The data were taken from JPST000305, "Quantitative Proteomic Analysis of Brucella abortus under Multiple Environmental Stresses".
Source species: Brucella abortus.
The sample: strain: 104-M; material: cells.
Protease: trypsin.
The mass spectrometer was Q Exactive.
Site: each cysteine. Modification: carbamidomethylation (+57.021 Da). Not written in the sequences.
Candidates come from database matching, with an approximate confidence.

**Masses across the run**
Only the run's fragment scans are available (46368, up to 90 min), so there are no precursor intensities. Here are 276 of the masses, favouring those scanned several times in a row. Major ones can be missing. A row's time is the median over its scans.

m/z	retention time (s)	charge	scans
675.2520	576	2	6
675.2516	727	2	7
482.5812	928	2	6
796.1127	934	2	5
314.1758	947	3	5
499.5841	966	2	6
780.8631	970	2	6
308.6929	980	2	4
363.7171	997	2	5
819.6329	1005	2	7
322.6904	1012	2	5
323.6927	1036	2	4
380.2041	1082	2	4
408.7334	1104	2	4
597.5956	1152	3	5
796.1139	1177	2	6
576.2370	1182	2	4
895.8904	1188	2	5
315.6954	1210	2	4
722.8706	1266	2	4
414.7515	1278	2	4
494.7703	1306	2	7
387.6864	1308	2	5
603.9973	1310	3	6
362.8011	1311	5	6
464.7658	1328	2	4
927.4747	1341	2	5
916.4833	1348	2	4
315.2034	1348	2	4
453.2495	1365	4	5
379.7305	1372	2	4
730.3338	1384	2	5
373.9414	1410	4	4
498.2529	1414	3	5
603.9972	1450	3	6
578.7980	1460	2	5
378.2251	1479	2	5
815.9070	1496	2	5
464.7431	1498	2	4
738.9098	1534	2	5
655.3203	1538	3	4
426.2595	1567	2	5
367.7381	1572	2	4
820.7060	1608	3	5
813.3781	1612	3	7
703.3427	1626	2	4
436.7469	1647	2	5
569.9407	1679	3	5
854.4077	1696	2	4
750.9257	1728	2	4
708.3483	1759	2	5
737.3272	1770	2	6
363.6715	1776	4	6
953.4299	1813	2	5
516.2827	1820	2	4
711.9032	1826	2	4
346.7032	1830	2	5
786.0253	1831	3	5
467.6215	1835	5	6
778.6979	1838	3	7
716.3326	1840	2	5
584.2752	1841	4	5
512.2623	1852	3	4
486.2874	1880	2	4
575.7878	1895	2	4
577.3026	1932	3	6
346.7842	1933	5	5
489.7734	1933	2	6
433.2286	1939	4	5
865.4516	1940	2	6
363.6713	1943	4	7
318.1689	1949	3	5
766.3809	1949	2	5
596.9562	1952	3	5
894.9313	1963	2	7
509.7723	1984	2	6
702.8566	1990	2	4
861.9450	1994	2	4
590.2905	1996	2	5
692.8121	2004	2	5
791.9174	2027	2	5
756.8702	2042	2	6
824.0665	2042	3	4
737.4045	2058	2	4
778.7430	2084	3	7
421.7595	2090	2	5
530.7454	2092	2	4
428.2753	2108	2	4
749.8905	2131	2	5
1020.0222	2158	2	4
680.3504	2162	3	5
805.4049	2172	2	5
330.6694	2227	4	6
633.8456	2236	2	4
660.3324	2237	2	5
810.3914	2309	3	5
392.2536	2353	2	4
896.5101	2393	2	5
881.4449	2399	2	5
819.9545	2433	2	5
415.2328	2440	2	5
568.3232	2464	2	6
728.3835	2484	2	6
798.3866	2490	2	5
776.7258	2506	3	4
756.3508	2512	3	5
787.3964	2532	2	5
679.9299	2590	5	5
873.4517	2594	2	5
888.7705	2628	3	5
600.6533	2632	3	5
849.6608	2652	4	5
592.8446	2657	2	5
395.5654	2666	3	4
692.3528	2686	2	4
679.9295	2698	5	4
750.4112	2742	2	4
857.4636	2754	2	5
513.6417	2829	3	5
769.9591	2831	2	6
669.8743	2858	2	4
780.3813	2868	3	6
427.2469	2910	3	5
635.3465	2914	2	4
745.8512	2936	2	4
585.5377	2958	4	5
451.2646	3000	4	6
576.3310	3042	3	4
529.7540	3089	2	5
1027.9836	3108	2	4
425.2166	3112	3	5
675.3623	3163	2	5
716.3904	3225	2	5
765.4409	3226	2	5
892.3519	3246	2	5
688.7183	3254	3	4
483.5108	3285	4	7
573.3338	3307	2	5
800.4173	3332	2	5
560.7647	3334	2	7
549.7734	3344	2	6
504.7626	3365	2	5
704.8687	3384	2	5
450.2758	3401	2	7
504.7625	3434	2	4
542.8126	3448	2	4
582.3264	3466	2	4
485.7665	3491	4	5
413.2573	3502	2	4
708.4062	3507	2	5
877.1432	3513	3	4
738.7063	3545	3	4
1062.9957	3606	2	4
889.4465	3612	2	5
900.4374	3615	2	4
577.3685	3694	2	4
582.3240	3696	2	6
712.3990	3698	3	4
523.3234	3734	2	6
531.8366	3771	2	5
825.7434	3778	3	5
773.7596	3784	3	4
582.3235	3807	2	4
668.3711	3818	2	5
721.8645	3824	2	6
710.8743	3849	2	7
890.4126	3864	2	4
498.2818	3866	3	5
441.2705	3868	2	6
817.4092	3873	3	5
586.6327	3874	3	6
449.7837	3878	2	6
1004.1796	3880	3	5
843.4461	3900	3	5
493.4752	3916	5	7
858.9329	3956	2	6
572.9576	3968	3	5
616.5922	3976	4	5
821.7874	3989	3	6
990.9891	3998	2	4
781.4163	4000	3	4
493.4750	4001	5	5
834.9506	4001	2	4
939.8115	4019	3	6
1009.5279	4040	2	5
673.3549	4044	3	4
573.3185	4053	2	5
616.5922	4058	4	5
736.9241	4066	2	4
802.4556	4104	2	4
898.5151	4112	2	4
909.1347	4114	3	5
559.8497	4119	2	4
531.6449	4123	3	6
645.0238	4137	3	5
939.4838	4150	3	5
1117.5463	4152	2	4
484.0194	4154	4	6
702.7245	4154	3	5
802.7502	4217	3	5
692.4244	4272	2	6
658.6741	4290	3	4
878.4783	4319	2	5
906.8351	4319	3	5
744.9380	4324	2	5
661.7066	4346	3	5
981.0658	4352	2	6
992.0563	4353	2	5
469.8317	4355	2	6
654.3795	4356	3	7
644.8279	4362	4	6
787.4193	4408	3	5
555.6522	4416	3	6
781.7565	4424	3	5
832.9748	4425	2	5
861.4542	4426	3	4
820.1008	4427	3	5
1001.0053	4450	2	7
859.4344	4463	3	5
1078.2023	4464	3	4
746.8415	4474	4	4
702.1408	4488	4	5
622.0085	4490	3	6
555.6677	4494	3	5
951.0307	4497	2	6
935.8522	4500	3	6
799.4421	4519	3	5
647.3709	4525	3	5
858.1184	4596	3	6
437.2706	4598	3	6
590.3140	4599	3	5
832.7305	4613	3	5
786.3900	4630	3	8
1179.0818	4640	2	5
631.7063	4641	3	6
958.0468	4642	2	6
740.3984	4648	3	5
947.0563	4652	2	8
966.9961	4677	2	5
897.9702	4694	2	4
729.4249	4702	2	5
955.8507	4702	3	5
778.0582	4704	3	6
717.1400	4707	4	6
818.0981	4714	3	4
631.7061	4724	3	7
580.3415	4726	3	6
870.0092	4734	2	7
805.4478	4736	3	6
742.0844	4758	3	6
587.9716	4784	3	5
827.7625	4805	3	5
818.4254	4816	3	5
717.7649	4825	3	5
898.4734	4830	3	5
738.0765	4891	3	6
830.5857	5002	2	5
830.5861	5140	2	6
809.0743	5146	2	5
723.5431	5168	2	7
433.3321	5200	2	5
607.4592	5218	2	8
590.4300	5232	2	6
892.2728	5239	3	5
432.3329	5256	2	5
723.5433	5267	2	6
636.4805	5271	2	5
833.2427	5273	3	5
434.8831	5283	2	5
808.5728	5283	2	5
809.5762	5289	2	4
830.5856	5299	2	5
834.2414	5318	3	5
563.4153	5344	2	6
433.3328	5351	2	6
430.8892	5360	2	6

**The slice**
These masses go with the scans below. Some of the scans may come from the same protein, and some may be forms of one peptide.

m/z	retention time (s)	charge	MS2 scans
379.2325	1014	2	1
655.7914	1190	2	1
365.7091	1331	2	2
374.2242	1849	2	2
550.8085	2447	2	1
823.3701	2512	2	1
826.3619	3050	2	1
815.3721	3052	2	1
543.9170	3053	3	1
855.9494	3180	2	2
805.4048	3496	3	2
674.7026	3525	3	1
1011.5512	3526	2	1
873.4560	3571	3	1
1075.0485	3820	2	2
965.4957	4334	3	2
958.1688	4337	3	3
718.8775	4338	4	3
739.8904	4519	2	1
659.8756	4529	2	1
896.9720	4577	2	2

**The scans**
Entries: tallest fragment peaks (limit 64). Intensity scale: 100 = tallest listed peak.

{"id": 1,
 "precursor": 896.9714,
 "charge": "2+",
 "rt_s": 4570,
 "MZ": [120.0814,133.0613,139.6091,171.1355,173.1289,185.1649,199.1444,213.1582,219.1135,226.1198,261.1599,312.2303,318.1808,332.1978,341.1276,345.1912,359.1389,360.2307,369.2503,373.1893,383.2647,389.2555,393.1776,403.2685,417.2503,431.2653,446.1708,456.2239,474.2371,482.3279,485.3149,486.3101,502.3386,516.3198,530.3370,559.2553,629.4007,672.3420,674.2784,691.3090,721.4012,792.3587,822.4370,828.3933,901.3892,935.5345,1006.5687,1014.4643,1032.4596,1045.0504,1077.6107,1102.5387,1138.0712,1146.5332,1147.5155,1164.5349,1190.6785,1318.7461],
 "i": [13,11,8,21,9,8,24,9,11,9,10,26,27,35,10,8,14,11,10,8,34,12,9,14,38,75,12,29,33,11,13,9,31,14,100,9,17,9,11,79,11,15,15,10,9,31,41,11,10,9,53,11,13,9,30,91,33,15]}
What each peak is: y1 +N = 133.0613, y6 = 691.3090, y7 +T = 792.3587, y11 = 1164.5349, b2 +VV = 199.1444, b3 +L = 312.2303, b5 +FA = 530.3370, b6 +V = 629.4007, y6-NH3 = 674.2784, y11-H2O = 1146.5332, y11-NH3 = 1147.5155, a5 = 502.3386, int. PGA = 226.1198, int. FAV = 318.1808, int. LFA = 332.1978, int. PTC-H2O = 341.1276, int. PTC = 359.1389, int. VLF = 360.2307, int. PGAF = 373.1893, int. VLFA = 431.2653, int. PTCS = 446.1708, int. PGAFT = 474.2371, int. PTCSL = 559.2553, imm(F) = 120.0814
Call: VVLFAVPGAFTPTCSLN 90%
Protein: Glutathione-dependent peroxiredoxin (BAB1_0504, Q2YMI2)

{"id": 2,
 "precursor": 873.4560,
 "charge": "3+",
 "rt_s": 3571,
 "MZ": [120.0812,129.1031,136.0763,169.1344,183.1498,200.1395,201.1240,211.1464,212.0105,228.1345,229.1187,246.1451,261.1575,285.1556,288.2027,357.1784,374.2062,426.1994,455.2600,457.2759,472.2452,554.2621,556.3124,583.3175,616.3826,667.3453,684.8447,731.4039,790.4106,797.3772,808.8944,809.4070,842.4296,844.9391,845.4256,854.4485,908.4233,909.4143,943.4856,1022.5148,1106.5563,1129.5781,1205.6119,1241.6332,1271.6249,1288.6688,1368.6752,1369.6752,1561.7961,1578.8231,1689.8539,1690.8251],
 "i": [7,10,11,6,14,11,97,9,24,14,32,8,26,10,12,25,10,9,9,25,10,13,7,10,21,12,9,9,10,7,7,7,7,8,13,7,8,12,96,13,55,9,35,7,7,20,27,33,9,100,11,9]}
What each peak is: y5 = 616.3826, y6 +D = 731.4039, y8 +PD = 943.4856, y8 2+ = 472.2452, y9 +Y = 1106.5563, y10 +V = 1205.6119, y11 +Y = 1368.6752, y11 2+ = 684.8447, y13 +PI = 1578.8231, b2 +DL = 229.1187, b3 +Q = 357.1784, y1-H2O = 129.1031, y13-NH3 = 1561.7961, y14-NH3 = 1689.8539, y14-H2O 2+ = 844.9391, y14-NH3 2+ = 845.4256, b6-H2O = 554.2621, b7-H2O = 667.3453, b10-H2O = 1022.5148, a2 = 201.1240, int. PI-CO = 183.1498, int. IN-CO = 200.1395, int. PI = 211.1464, int. IN = 228.1345, int. GIN = 285.1556, int. PIY = 374.2062, imm(Y) = 136.0763, y11 iso1 = 1369.6752
Call: DLQTGGINIQPIYVYPDDKNNLK 90%
Protein: Omp28, immunoreactive 28 kDa outer membrane protein (omp28, F8WJR8)

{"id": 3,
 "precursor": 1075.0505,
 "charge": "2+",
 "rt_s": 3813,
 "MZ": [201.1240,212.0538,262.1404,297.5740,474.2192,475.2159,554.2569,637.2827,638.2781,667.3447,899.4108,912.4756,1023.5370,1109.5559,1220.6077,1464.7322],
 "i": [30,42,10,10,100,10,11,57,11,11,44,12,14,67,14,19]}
Compared with scan 2, this peptide measures about 469.26 Da lighter. Shifted by that mass: that scan's y6 to 262.1404 (y2 here), y8 to 474.2192 (y4 here), y9 to 637.2827 (y5 here), y11 to 899.4108 (y7 here), y13 to 1109.5559 (y9 here).
What each peak is: y2 +DK = 262.1404, y4 +PD = 474.2192, y5 +Y = 637.2827, y7 +YV = 899.4108, y9 +PI = 1109.5559, y12 +NIQ = 1464.7322, b9 = 912.4756, b6-H2O = 554.2569, b7-H2O = 667.3447, a2 = 201.1240, int. VYPD = 475.2159
Call: DLQTGGINIQPIYVYPDDK 90%
Protein: Omp28, immunoreactive 28 kDa outer membrane protein (omp28, F8WJR8)

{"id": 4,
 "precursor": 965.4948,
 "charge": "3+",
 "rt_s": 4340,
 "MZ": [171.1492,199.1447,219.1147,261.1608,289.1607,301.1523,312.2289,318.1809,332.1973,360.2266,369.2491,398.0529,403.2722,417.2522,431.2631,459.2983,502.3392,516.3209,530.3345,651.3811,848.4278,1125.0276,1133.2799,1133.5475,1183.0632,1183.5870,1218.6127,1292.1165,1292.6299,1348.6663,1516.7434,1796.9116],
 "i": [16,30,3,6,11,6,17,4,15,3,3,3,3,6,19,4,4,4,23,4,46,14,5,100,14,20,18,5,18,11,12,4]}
What each peak is: no ion series assigned
Call: not identified

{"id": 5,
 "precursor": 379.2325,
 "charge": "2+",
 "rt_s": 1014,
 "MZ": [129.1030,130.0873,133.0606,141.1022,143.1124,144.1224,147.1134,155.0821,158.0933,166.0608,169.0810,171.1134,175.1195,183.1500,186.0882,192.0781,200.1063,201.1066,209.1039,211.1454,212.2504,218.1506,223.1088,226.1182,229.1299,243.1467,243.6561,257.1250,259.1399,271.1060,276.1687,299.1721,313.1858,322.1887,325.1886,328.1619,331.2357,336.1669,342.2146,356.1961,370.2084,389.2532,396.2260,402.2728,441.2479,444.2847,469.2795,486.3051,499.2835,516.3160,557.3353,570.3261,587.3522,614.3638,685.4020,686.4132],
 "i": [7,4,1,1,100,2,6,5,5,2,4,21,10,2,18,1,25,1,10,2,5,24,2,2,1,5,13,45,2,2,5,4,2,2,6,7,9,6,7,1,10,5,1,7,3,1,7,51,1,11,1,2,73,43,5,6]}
What each peak is: y1 +K = 147.1134, y2 +A = 218.1506, y3 +I = 331.2357, y4 +A = 402.2728, y5 +N = 516.3160, y6 +A = 587.3522, b2 +AV = 171.1134, b4 +AN = 356.1961, y1-H2O = 129.1030, y1-NH3 = 130.0873, y6-NH3 = 570.3261, int. ANA = 257.1250, int. NAI = 299.1721, int. ANAI = 370.2084
Call: AVANAIAK 99%
Protein: Omp28, immunoreactive 28 kDa outer membrane protein (omp28, F8WJR8)

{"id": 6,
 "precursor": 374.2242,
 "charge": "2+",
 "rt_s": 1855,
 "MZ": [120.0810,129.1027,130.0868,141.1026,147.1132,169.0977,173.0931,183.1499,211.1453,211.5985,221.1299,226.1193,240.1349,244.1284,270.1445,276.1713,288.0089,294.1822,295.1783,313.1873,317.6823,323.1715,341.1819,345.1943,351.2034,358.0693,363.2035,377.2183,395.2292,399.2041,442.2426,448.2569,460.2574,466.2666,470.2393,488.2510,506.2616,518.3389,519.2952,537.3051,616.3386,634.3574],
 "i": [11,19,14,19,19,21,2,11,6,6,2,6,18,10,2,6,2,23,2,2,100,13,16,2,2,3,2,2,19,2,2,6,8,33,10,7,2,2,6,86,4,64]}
What each peak is: y1 +K = 147.1132, y2 +F = 294.1822, y3 +T = 395.2292, y4 +A = 466.2666, y5 +A = 537.3051, y6 +P = 634.3574, y6 2+ = 317.6823, b2 +LP = 211.1453, y1-H2O = 129.1027, y1-NH3 = 130.0868, y2-H2O = 276.1713, y3-H2O = 377.2183, y4-H2O = 448.2569, y5-H2O = 519.2952, a2 = 183.1499, int. PA-CO = 141.1026, int. PA = 169.0977, int. AT = 173.0931, int. AAT-H2O = 226.1193, int. PAA = 240.1349, int. AAT = 244.1284, int. PAAT = 341.1819, int. PAATF = 488.2510, imm(F) = 120.0810
Call: LPAATFK 99%
Protein: Glutathione-dependent peroxiredoxin (BAB1_0504, Q2YMI2)

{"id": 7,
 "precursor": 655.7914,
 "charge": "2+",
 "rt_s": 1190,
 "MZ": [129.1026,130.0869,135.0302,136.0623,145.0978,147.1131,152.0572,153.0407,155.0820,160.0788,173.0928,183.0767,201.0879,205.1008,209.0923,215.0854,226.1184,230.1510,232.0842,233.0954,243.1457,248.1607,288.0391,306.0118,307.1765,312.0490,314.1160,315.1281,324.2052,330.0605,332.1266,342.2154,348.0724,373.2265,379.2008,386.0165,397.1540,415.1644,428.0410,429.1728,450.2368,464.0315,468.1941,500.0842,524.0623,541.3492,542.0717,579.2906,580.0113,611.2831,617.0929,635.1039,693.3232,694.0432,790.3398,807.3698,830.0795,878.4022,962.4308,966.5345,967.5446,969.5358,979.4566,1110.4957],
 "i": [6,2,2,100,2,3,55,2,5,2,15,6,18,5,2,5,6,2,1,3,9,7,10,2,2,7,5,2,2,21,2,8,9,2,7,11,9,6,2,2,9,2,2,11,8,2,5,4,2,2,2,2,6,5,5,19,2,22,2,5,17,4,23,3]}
What each peak is: y1 +K = 147.1131, y2 +T = 248.1607, y3 +M = 379.2008, y4 +A = 450.2368, y5 +E = 579.2906, y6 +N = 693.3232, y7 +N = 807.3698, y8 +A = 878.4022, y9 +T = 979.4566, y10 +M = 1110.4957, b2 +EA = 201.0879, b3 +M = 332.1266, y1-H2O = 129.1026, y1-NH3 = 130.0869, y2-H2O = 230.1510, y7-NH3 = 790.3398, y9-NH3 = 962.4308, b2-H2O = 183.0767, b3-H2O = 314.1160, b4-H2O = 415.1644, a2 = 173.0928, int. NEA = 315.1281, int. ANNE = 429.1728
Call: EAMTANNEAMTK 99%
Protein: Omp28, immunoreactive 28 kDa outer membrane protein (omp28, F8WJR8)

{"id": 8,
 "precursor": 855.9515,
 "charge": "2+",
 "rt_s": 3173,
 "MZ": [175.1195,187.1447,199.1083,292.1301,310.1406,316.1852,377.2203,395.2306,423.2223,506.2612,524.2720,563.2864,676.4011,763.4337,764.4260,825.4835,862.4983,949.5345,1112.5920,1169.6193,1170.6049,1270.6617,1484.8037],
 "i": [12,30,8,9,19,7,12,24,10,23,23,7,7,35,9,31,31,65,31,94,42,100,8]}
What each peak is: y1 +R = 175.1195, y6 = 676.4011, y7 +S = 763.4337, y8 +V = 862.4983, y9 +S = 949.5345, y10 +Y = 1112.5920, y11 +G = 1169.6193, y12 +T = 1270.6617, y14 +TI = 1484.8037, b3-H2O = 310.1406, b4-H2O = 423.2223, b5-H2O = 524.2720, a2 = 199.1083, int. TIT = 316.1852
Call: EPTITGYSVSTSLTVR 99%
Protein: Omp28, immunoreactive 28 kDa outer membrane protein (omp28, F8WJR8)

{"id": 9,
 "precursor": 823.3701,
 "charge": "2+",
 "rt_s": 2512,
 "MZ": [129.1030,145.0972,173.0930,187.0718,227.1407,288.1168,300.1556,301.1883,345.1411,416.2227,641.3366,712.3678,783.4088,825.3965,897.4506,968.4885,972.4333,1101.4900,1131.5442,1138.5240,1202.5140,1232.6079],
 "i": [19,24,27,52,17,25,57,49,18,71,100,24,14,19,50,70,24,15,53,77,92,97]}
What each peak is: y7 = 825.3965, y8 +M(+15.99) = 972.4333, y9 +E = 1101.4900, y10 +T = 1202.5140, b2 +TA = 173.0930, b3 +D = 288.1168, b4 +G = 345.1411, y1-H2O = 129.1030, y10-CH4SO = 1138.5240, a2 = 145.0972
Call: TADGVTEM(+15.99)TTDDVFK 99%
Protein: Glutathione-dependent peroxiredoxin (BAB1_0504, Q2YMI2)
Further peaks fit a co-eluting peptide: GELITYANAAPQPGSR, 2+, precursor 822.92. Ions: b2 = 187.0718, b3 = 300.1556, y4 = 416.2227, y6 = 641.3366, y7 = 712.3678, y8 = 783.4088, y9 = 897.4506, y10 = 968.4885, y12 = 1232.6079

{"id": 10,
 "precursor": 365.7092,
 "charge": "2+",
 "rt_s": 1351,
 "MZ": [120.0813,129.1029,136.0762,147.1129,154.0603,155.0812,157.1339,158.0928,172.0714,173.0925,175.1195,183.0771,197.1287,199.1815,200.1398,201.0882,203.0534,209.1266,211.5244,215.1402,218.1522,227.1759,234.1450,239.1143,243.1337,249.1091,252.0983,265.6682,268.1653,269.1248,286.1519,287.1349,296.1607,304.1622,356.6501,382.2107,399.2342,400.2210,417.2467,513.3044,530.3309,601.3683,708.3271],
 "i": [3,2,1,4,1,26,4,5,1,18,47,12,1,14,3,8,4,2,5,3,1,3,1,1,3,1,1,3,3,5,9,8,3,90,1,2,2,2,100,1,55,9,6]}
What each peak is: y1 +K = 147.1129, y4 +NVG = 417.2467, y4 2+ = 209.1266, y6 +LA = 601.3683, b2 +EL = 243.1337, y1-H2O = 129.1029, y4-H2O = 399.2342, y4-NH3 = 400.2210, b3-H2O = 296.1607, a2 = 215.1402
Call: ELANVGK 85%
Protein: Omp28, immunoreactive 28 kDa outer membrane protein (omp28, F8WJR8)

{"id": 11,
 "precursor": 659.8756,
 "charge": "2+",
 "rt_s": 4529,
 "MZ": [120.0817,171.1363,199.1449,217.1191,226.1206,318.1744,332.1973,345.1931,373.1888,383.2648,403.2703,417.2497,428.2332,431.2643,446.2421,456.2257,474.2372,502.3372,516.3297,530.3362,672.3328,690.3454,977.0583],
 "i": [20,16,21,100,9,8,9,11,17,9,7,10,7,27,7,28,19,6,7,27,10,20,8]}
Relative to scan 1, the neutral mass is about 474.19 Da lighter. Recurring here: that scan's b2 and b5. Shifted by that mass: that scan's y6 to 217.1191 (y2 here), y11 to 690.3454 (y7 here).
What each peak is: y2 +PT = 217.1191, y7 = 690.3454, b2 +VV = 199.1449, b5 +LFA = 530.3362, y7-H2O = 672.3328, a5 = 502.3372, int. PGA = 226.1206, int. LFA = 332.1973, int. PGAF = 373.1888, int. VLFA = 431.2643, int. PGAFT = 474.2372, imm(F) = 120.0817
Call: VVLFAVPGAFTPT 90%
Protein: Glutathione-dependent peroxiredoxin (BAB1_0504, Q2YMI2)

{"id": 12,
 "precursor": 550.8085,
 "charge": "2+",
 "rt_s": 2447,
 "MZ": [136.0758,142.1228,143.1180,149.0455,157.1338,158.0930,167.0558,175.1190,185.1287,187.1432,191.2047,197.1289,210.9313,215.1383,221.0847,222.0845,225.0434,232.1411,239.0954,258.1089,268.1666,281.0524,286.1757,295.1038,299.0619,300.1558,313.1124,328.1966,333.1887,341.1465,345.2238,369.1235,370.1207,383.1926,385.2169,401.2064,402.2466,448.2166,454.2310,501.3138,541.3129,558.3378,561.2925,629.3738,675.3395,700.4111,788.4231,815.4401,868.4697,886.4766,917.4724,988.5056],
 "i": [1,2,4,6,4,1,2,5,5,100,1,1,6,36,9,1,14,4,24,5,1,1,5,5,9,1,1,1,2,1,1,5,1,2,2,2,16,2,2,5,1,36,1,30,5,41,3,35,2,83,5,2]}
What each peak is: y1 +R = 175.1190, y2 +G = 232.1411, y3 +L = 345.2238, y4 +G = 402.2466, y5 +V = 501.3138, y6 +G = 558.3378, y7 +A = 629.3738, y8 +A = 700.4111, y9 +D = 815.4401, y10 +A = 886.4766, b2 +TL = 215.1383, b3 +A = 286.1757, b4 +D = 401.2064, y1-NH3 = 158.0930, y3-NH3 = 328.1966, y4-NH3 = 385.2169, y6-NH3 = 541.3129, y10-H2O = 868.4697, b2-H2O = 197.1289, b3-H2O = 268.1666, b4-H2O = 383.1926, b5-H2O = 454.2310, a2 = 187.1432, int. LA-CO = 157.1338, int. LA = 185.1287, int. ADA = 258.1089, int. LAD = 300.1558
Call: TLADAAGVGLGR 99%
Protein: Omp28, immunoreactive 28 kDa outer membrane protein (omp28, F8WJR8)

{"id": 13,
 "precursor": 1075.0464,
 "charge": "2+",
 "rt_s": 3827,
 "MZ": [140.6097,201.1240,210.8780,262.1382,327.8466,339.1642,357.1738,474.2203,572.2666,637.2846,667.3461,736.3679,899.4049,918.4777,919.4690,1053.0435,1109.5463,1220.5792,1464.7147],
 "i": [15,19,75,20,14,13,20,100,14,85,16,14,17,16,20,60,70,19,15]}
The same precursor as scan 3 and at about the same time. Recurring here: scan 3's y2, y4, y5, y7, y9 and y12.
What each peak is: y2 +DK = 262.1382, y4 +PD = 474.2203, y5 +Y = 637.2846, y7 +YV = 899.4049, y9 +PI = 1109.5463, y12 +NIQ = 1464.7147, b3 +DLQ = 357.1738, b6 +TGG = 572.2666, y10-NH3 = 1220.5792, b3-H2O = 339.1642, b7-H2O = 667.3461, a2 = 201.1240
Call: DLQTGGINIQPIYVYPDDK 90%
Protein: Omp28, immunoreactive 28 kDa outer membrane protein (omp28, F8WJR8)

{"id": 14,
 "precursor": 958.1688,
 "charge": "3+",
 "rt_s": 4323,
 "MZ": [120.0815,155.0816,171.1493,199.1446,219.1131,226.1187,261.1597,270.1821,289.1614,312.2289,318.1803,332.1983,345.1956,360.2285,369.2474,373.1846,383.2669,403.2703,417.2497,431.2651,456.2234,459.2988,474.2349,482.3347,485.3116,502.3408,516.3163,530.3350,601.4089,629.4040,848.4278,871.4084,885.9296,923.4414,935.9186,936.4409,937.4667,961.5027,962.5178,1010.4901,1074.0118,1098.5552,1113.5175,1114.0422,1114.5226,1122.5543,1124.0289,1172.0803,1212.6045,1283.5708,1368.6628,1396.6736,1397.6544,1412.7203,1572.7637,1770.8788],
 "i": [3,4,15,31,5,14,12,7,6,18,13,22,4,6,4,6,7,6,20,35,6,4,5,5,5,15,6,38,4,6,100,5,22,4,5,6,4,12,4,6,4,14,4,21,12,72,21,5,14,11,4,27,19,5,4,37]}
Compared with scan 1, this peptide measures about 1079.56 Da heavier. Recurring here: scan 1's b2, b3, b5 and b6. Moved by the same mass: scan 1's y1 to 1212.6045 (y10 here), y6 to 1770.8788 (y15 here).
What each peak is: y2 +NR = 289.1614, y7 = 848.4278, y8 +L = 961.5027, y9 +H = 1098.5552, y10 +N = 1212.6045, y12 +SL = 1412.7203, y13 +C = 1572.7637, y15 +PT = 1770.8788, y15 2+ = 885.9296, y16 2+ +T = 936.4409, y19 2+ +GAF = 1074.0118, y20 2+ +P = 1122.5543, y21 2+ +V = 1172.0803, b2 +VV = 199.1446, b3 +L = 312.2289, b4 +F = 459.2988, b5 +A = 530.3350, b6 +V = 629.4040, y20-NH3 2+ = 1114.0422, a2 = 171.1493, a5 = 502.3408, a6 = 601.4089, int. PG = 155.0816, int. FA = 219.1131, int. PGA = 226.1187, int. LF = 261.1597, int. FAV = 318.1803, int. LFA = 332.1983, int. VLF = 360.2285, int. PGAF = 373.1846, int. VLFA = 431.2651, int. PGAFT = 474.2349, imm(F) = 120.0815
Call: VVLFAVPGAFTPTCSLNHLPGYLENR 99%
Protein: Glutathione-dependent peroxiredoxin (BAB1_0504, Q2YMI2)

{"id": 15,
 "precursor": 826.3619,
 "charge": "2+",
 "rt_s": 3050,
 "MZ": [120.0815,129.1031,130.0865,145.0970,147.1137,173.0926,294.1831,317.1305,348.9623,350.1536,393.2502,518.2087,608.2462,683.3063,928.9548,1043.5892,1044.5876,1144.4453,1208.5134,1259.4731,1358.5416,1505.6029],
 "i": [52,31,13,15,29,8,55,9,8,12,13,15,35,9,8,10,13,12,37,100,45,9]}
What each peak is: y1 +K = 147.1137, y2 +F = 294.1831, y3 +V = 393.2502, y10 = 1208.5134, b2 +TA = 173.0926, b11 = 1144.4453, b12 +D = 1259.4731, b13 +V = 1358.5416, b14 +F = 1505.6029, y1-H2O = 129.1031, y1-NH3 = 130.0865, a2 = 145.0970, imm(F) = 120.0815
Call: TADGVTEMTTDDVFK + a sodium ion in place of a proton (+21.982 Da) (site open) 40%
Protein: Glutathione-dependent peroxiredoxin (BAB1_0504, Q2YMI2), if the peptide is right

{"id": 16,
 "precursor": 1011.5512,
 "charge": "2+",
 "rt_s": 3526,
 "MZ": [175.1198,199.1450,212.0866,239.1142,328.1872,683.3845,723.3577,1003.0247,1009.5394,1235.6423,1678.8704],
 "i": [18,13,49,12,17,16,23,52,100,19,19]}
What each peak is: y1 +R = 175.1198, y9 = 1009.5394, y12 2+ +LSR = 683.3845, b2 +VV = 199.1450, b3 +E = 328.1872, y11-NH3 = 1235.6423, precursor-NH3 2+ = 1003.0247
Call: VVEISELSRPPMPMPIAR 90%
Protein: Omp28, immunoreactive 28 kDa outer membrane protein (omp28, F8WJR8)

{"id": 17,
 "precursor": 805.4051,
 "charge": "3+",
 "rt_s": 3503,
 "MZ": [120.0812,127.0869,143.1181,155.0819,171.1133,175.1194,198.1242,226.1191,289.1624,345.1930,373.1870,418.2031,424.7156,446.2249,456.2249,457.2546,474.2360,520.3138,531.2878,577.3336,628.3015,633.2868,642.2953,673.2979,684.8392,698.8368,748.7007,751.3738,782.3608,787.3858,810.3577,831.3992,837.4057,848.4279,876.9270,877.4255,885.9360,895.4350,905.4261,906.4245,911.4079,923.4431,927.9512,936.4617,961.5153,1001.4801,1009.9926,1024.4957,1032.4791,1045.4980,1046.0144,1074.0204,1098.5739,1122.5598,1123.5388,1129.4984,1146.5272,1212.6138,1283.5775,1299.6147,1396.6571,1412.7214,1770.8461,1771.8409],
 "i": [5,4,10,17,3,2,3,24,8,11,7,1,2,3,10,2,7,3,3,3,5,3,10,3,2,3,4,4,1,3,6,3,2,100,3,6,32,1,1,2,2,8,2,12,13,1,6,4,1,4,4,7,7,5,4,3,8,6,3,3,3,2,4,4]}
Relative to scan 14, this peptide measures about 458.29 Da lighter. Recurring here: scan 14's y9, y10, y12, y15, y15 2+, y16 2+, y19 2+ and y20 2+. Shifted by that mass: that scan's b6 to 171.1133 (b2 here).
What each peak is: y1 +R = 175.1194, y2 +N = 289.1624, y3 +E = 418.2031, y4 +L = 531.2878, y6 +GY = 751.3738, y7 +P = 848.4279, y7 2+ = 424.7156, y8 +L = 961.5153, y9 +H = 1098.5739, y10 +N = 1212.6138, y12 +SL = 1412.7214, y14 2+ +TC = 837.4057, y15 +P = 1770.8461, y15 2+ = 885.9360, y16 2+ +T = 936.4617, y17 2+ +F = 1009.9926, y18 2+ +A = 1045.4980, y19 2+ +G = 1074.0204, y20 2+ +P = 1122.5598, y20 3+ = 748.7007, b2 +AV = 171.1133, y7-NH3 = 831.3992, y15-H2O 2+ = 876.9270, y15-NH3 2+ = 877.4255, y16-NH3 2+ = 927.9512, y17-NH3 2+ = 1001.4801, b13-NH3 = 1299.6147, a2 = 143.1181, int. PG-CO = 127.0869, int. PG = 155.0819, int. PGA = 226.1191, int. PGAF = 373.1870, int. PGAFT = 474.2360, int. PTCSLN = 673.2979, imm(F) = 120.0812, y15 iso1 = 1771.8409
Call: AVPGAFTPTCSLNHLPGYLENR 99%
Protein: Glutathione-dependent peroxiredoxin (BAB1_0504, Q2YMI2)

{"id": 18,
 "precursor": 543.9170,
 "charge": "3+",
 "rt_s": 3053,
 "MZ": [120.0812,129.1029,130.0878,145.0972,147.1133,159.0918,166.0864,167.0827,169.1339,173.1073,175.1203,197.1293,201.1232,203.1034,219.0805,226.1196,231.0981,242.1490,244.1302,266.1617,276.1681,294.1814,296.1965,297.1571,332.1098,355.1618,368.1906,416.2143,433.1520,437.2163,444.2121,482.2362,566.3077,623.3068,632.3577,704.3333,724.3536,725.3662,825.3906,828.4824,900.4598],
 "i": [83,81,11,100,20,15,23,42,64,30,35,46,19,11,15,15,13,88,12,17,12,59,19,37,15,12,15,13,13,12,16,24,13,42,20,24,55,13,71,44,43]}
What each peak is: y1 +K = 147.1133, y2 +F = 294.1814, y3 2+ +V = 197.1293, y5 +DD = 623.3068, y6 +T = 724.3536, y7 +T = 825.3906, b5 = 444.2121, y1-H2O = 129.1029, y1-NH3 = 130.0878, a2 = 145.0972, a5 = 416.2143, int. TDD = 332.1098, imm(F) = 120.0812
Call: TADGVTEMTTDDVFK 99%
Protein: Glutathione-dependent peroxiredoxin (BAB1_0504, Q2YMI2)

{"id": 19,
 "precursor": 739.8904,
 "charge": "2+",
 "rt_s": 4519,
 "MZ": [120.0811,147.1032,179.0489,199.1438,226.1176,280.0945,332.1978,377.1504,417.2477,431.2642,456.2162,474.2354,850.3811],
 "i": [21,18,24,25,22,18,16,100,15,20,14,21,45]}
Against scan 11, this peptide measures about 160.03 Da heavier. Shared peaks include that scan's b2. Shifted by that mass: scan 11's y2 to 377.1504 (y3 here), y7 to 850.3811 (y8 here).
What each peak is: y1 +C = 179.0489, y2 +T = 280.0945, y3 +P = 377.1504, y8 = 850.3811, b2 +VV = 199.1438, int. PGA = 226.1176, int. LFA = 332.1978, int. VLFA = 431.2642, int. PGAFT = 474.2354, imm(F) = 120.0811
Call: VVLFAVPGAFTPTC 90%
Protein: Glutathione-dependent peroxiredoxin (BAB1_0504, Q2YMI2)

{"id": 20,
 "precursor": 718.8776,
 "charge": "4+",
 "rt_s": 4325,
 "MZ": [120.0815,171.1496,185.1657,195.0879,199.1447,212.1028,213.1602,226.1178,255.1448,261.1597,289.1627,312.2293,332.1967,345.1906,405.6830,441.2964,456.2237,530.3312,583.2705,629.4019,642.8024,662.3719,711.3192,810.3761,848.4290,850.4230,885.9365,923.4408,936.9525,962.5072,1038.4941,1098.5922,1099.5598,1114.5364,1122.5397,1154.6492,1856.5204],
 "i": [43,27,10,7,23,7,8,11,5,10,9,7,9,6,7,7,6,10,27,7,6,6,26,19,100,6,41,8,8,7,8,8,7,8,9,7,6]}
Same neutral mass as scan 14, in a different charge state and at about the same time. Recurring here: that scan's b2, b3, b5, b6, y2, y7 and y15 2+.
What each peak is: y2 +NR = 289.1627, y7 = 848.4290, y15 2+ = 885.9365, b2 +VV = 199.1447, b3 +L = 312.2293, b5 +FA = 530.3312, b6 +V = 629.4019, a2 = 171.1496, int. VL-CO = 185.1657, int. VL = 213.1602, int. PGA = 226.1178, int. LF = 261.1597, int. LFA = 332.1967, imm(F) = 120.0815
Call: VVLFAVPGAFTPTCSLNHLPGYLENR 90%
Protein: Glutathione-dependent peroxiredoxin (BAB1_0504, Q2YMI2)

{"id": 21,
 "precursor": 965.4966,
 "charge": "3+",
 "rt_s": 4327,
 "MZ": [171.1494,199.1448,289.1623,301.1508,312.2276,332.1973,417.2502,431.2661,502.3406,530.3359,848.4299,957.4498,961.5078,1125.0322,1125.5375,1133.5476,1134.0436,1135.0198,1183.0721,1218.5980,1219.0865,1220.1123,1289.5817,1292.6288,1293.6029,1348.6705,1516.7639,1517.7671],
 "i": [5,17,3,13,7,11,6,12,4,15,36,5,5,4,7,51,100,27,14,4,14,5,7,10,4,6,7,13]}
What each peak is: no ion series assigned
Call: no confident match

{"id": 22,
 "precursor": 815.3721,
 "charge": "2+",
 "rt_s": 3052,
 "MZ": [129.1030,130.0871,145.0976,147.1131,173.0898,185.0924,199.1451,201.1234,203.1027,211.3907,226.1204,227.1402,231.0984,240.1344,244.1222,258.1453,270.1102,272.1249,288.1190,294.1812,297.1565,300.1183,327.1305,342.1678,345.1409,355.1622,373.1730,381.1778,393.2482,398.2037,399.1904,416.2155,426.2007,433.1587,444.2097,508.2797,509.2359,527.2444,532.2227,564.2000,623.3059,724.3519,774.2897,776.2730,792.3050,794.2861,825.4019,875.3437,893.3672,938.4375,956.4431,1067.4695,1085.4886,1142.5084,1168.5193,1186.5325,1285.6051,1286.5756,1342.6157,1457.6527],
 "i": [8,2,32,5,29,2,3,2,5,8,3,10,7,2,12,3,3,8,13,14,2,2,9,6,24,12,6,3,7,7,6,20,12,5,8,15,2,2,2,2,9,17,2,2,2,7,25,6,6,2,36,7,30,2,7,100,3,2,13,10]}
Same neutral mass as scan 18, at another charge and at about the same time. Shared peaks include that scan's b5, y1, y2, y5, y6 and y7.
What each peak is: y1 +K = 147.1131, y2 +F = 294.1812, y3 +V = 393.2482, y4 +D = 508.2797, y5 +D = 623.3059, y6 +T = 724.3519, y7 +T = 825.4019, y8 +M = 956.4431, y9 +E = 1085.4886, y10 +T = 1186.5325, y11 +V = 1285.6051, y12 +G = 1342.6157, y13 +D = 1457.6527, b2 +TA = 173.0898, b3 +D = 288.1190, b4 +G = 345.1409, b5 +V = 444.2097, y1-H2O = 129.1030, y1-NH3 = 130.0871, y8-H2O = 938.4375, y9-H2O = 1067.4695, y10-H2O = 1168.5193, b3-H2O = 270.1102, b4-H2O = 327.1305, b5-H2O = 426.2007, b6-H2O = 527.2444, a2 = 145.0976, a5 = 416.2155, int. TT-H2O = 185.0924, int. VT = 201.1234, int. TT = 203.1027, int. TE = 231.0984, int. GVT-H2O = 240.1344, int. GVT = 258.1453, int. DGV = 272.1249, int. DGVT = 373.1730, int. TTDD = 433.1587
Call: TADGVTEMTTDDVFK 99%
Protein: Glutathione-dependent peroxiredoxin (BAB1_0504, Q2YMI2)

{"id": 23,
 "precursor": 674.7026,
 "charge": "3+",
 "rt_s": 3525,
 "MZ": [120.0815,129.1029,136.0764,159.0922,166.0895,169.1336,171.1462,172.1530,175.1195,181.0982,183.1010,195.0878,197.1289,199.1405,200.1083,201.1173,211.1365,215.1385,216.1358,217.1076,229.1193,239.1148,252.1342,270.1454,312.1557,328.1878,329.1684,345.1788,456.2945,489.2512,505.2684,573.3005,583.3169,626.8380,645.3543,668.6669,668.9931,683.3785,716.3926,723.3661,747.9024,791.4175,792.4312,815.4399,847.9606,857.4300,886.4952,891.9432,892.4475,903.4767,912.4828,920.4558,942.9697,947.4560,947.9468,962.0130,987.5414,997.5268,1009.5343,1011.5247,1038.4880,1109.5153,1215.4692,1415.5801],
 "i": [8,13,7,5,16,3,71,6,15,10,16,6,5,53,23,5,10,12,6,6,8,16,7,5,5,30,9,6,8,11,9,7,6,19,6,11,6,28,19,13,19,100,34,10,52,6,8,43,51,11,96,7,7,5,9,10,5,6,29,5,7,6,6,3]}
The same neutral mass as scan 16, in a different charge state and at about the same time. Shared peaks include scan 16's b3, y1, y9 and y12 2+.
What each peak is: y1 +R = 175.1195, y4 +PIA = 456.2945, y8 = 912.4828, y9 +P = 1009.5343, y9 2+ = 505.2684, y10 2+ +R = 583.3169, y11 2+ +S = 626.8380, y12 2+ +L = 683.3785, y13 2+ +E = 747.9024, y14 2+ +S = 791.4175, y15 2+ +I = 847.9606, y17 2+ +VE = 962.0130, b3 +VVE = 328.1878, y16-H2O 2+ = 903.4767, int. VE = 229.1193
Call: VVEISELSRPPMPMPIAR 99%
Protein: Omp28, immunoreactive 28 kDa outer membrane protein (omp28, F8WJR8)

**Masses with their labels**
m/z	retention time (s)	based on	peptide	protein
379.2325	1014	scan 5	AVANAIAK	omp28
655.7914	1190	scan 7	EAMTANNEAMTK	omp28
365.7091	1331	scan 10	ELANVGK	omp28
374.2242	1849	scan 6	LPAATFK	Glutathione-dependent peroxiredoxin (Q2YMI2)
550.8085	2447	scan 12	TLADAAGVGLGR	omp28
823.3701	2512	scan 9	TADGVTEM(+15.99)TTDDVFK	Glutathione-dependent peroxiredoxin (Q2YMI2)
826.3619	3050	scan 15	TADGVTEMTTDDVFK, carrying a sodium ion in place of a proton (+21.982 Da) at an undetermined site (only a guess)	Glutathione-dependent peroxiredoxin (Q2YMI2), if the peptide is right
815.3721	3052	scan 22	TADGVTEMTTDDVFK	Glutathione-dependent peroxiredoxin (Q2YMI2)
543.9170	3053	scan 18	TADGVTEMTTDDVFK	Glutathione-dependent peroxiredoxin (Q2YMI2)
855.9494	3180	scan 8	EPTITGYSVSTSLTVR	omp28
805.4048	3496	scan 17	AVPGAFTPTCSLNHLPGYLENR	Glutathione-dependent peroxiredoxin (Q2YMI2)
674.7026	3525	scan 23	VVEISELSRPPMPMPIAR	omp28
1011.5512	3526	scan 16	VVEISELSRPPMPMPIAR	omp28
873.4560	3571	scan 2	DLQTGGINIQPIYVYPDDKNNLK	omp28
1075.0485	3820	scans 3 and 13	DLQTGGINIQPIYVYPDDK	omp28
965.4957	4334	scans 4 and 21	unassigned	-
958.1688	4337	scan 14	VVLFAVPGAFTPTCSLNHLPGYLENR	Glutathione-dependent peroxiredoxin (Q2YMI2)
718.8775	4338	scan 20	VVLFAVPGAFTPTCSLNHLPGYLENR	Glutathione-dependent peroxiredoxin (Q2YMI2)
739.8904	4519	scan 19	VVLFAVPGAFTPTC	Glutathione-dependent peroxiredoxin (Q2YMI2)
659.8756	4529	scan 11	VVLFAVPGAFTPT	Glutathione-dependent peroxiredoxin (Q2YMI2)
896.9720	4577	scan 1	VVLFAVPGAFTPTCSLN	Glutathione-dependent peroxiredoxin (Q2YMI2)

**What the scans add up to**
- Scans 1, 6, 9, 11, 14, 17, 18, 19, 20 and 22: 7 peptides of Glutathione-dependent peroxiredoxin (BAB1_0504, Q2YMI2). These scans cover residues 9-15, 18-32 and 36-61 of its 161 residues. Scan 15 may belong here too.
- Scans 2, 3, 5, 7, 8, 10, 12, 13, 16 and 23: 8 peptides of Omp28, immunoreactive 28 kDa outer membrane protein (omp28, F8WJR8). These scans cover residues 70-81, 95-133, 136-142, 176-183 and 186-215 of its 250 residues.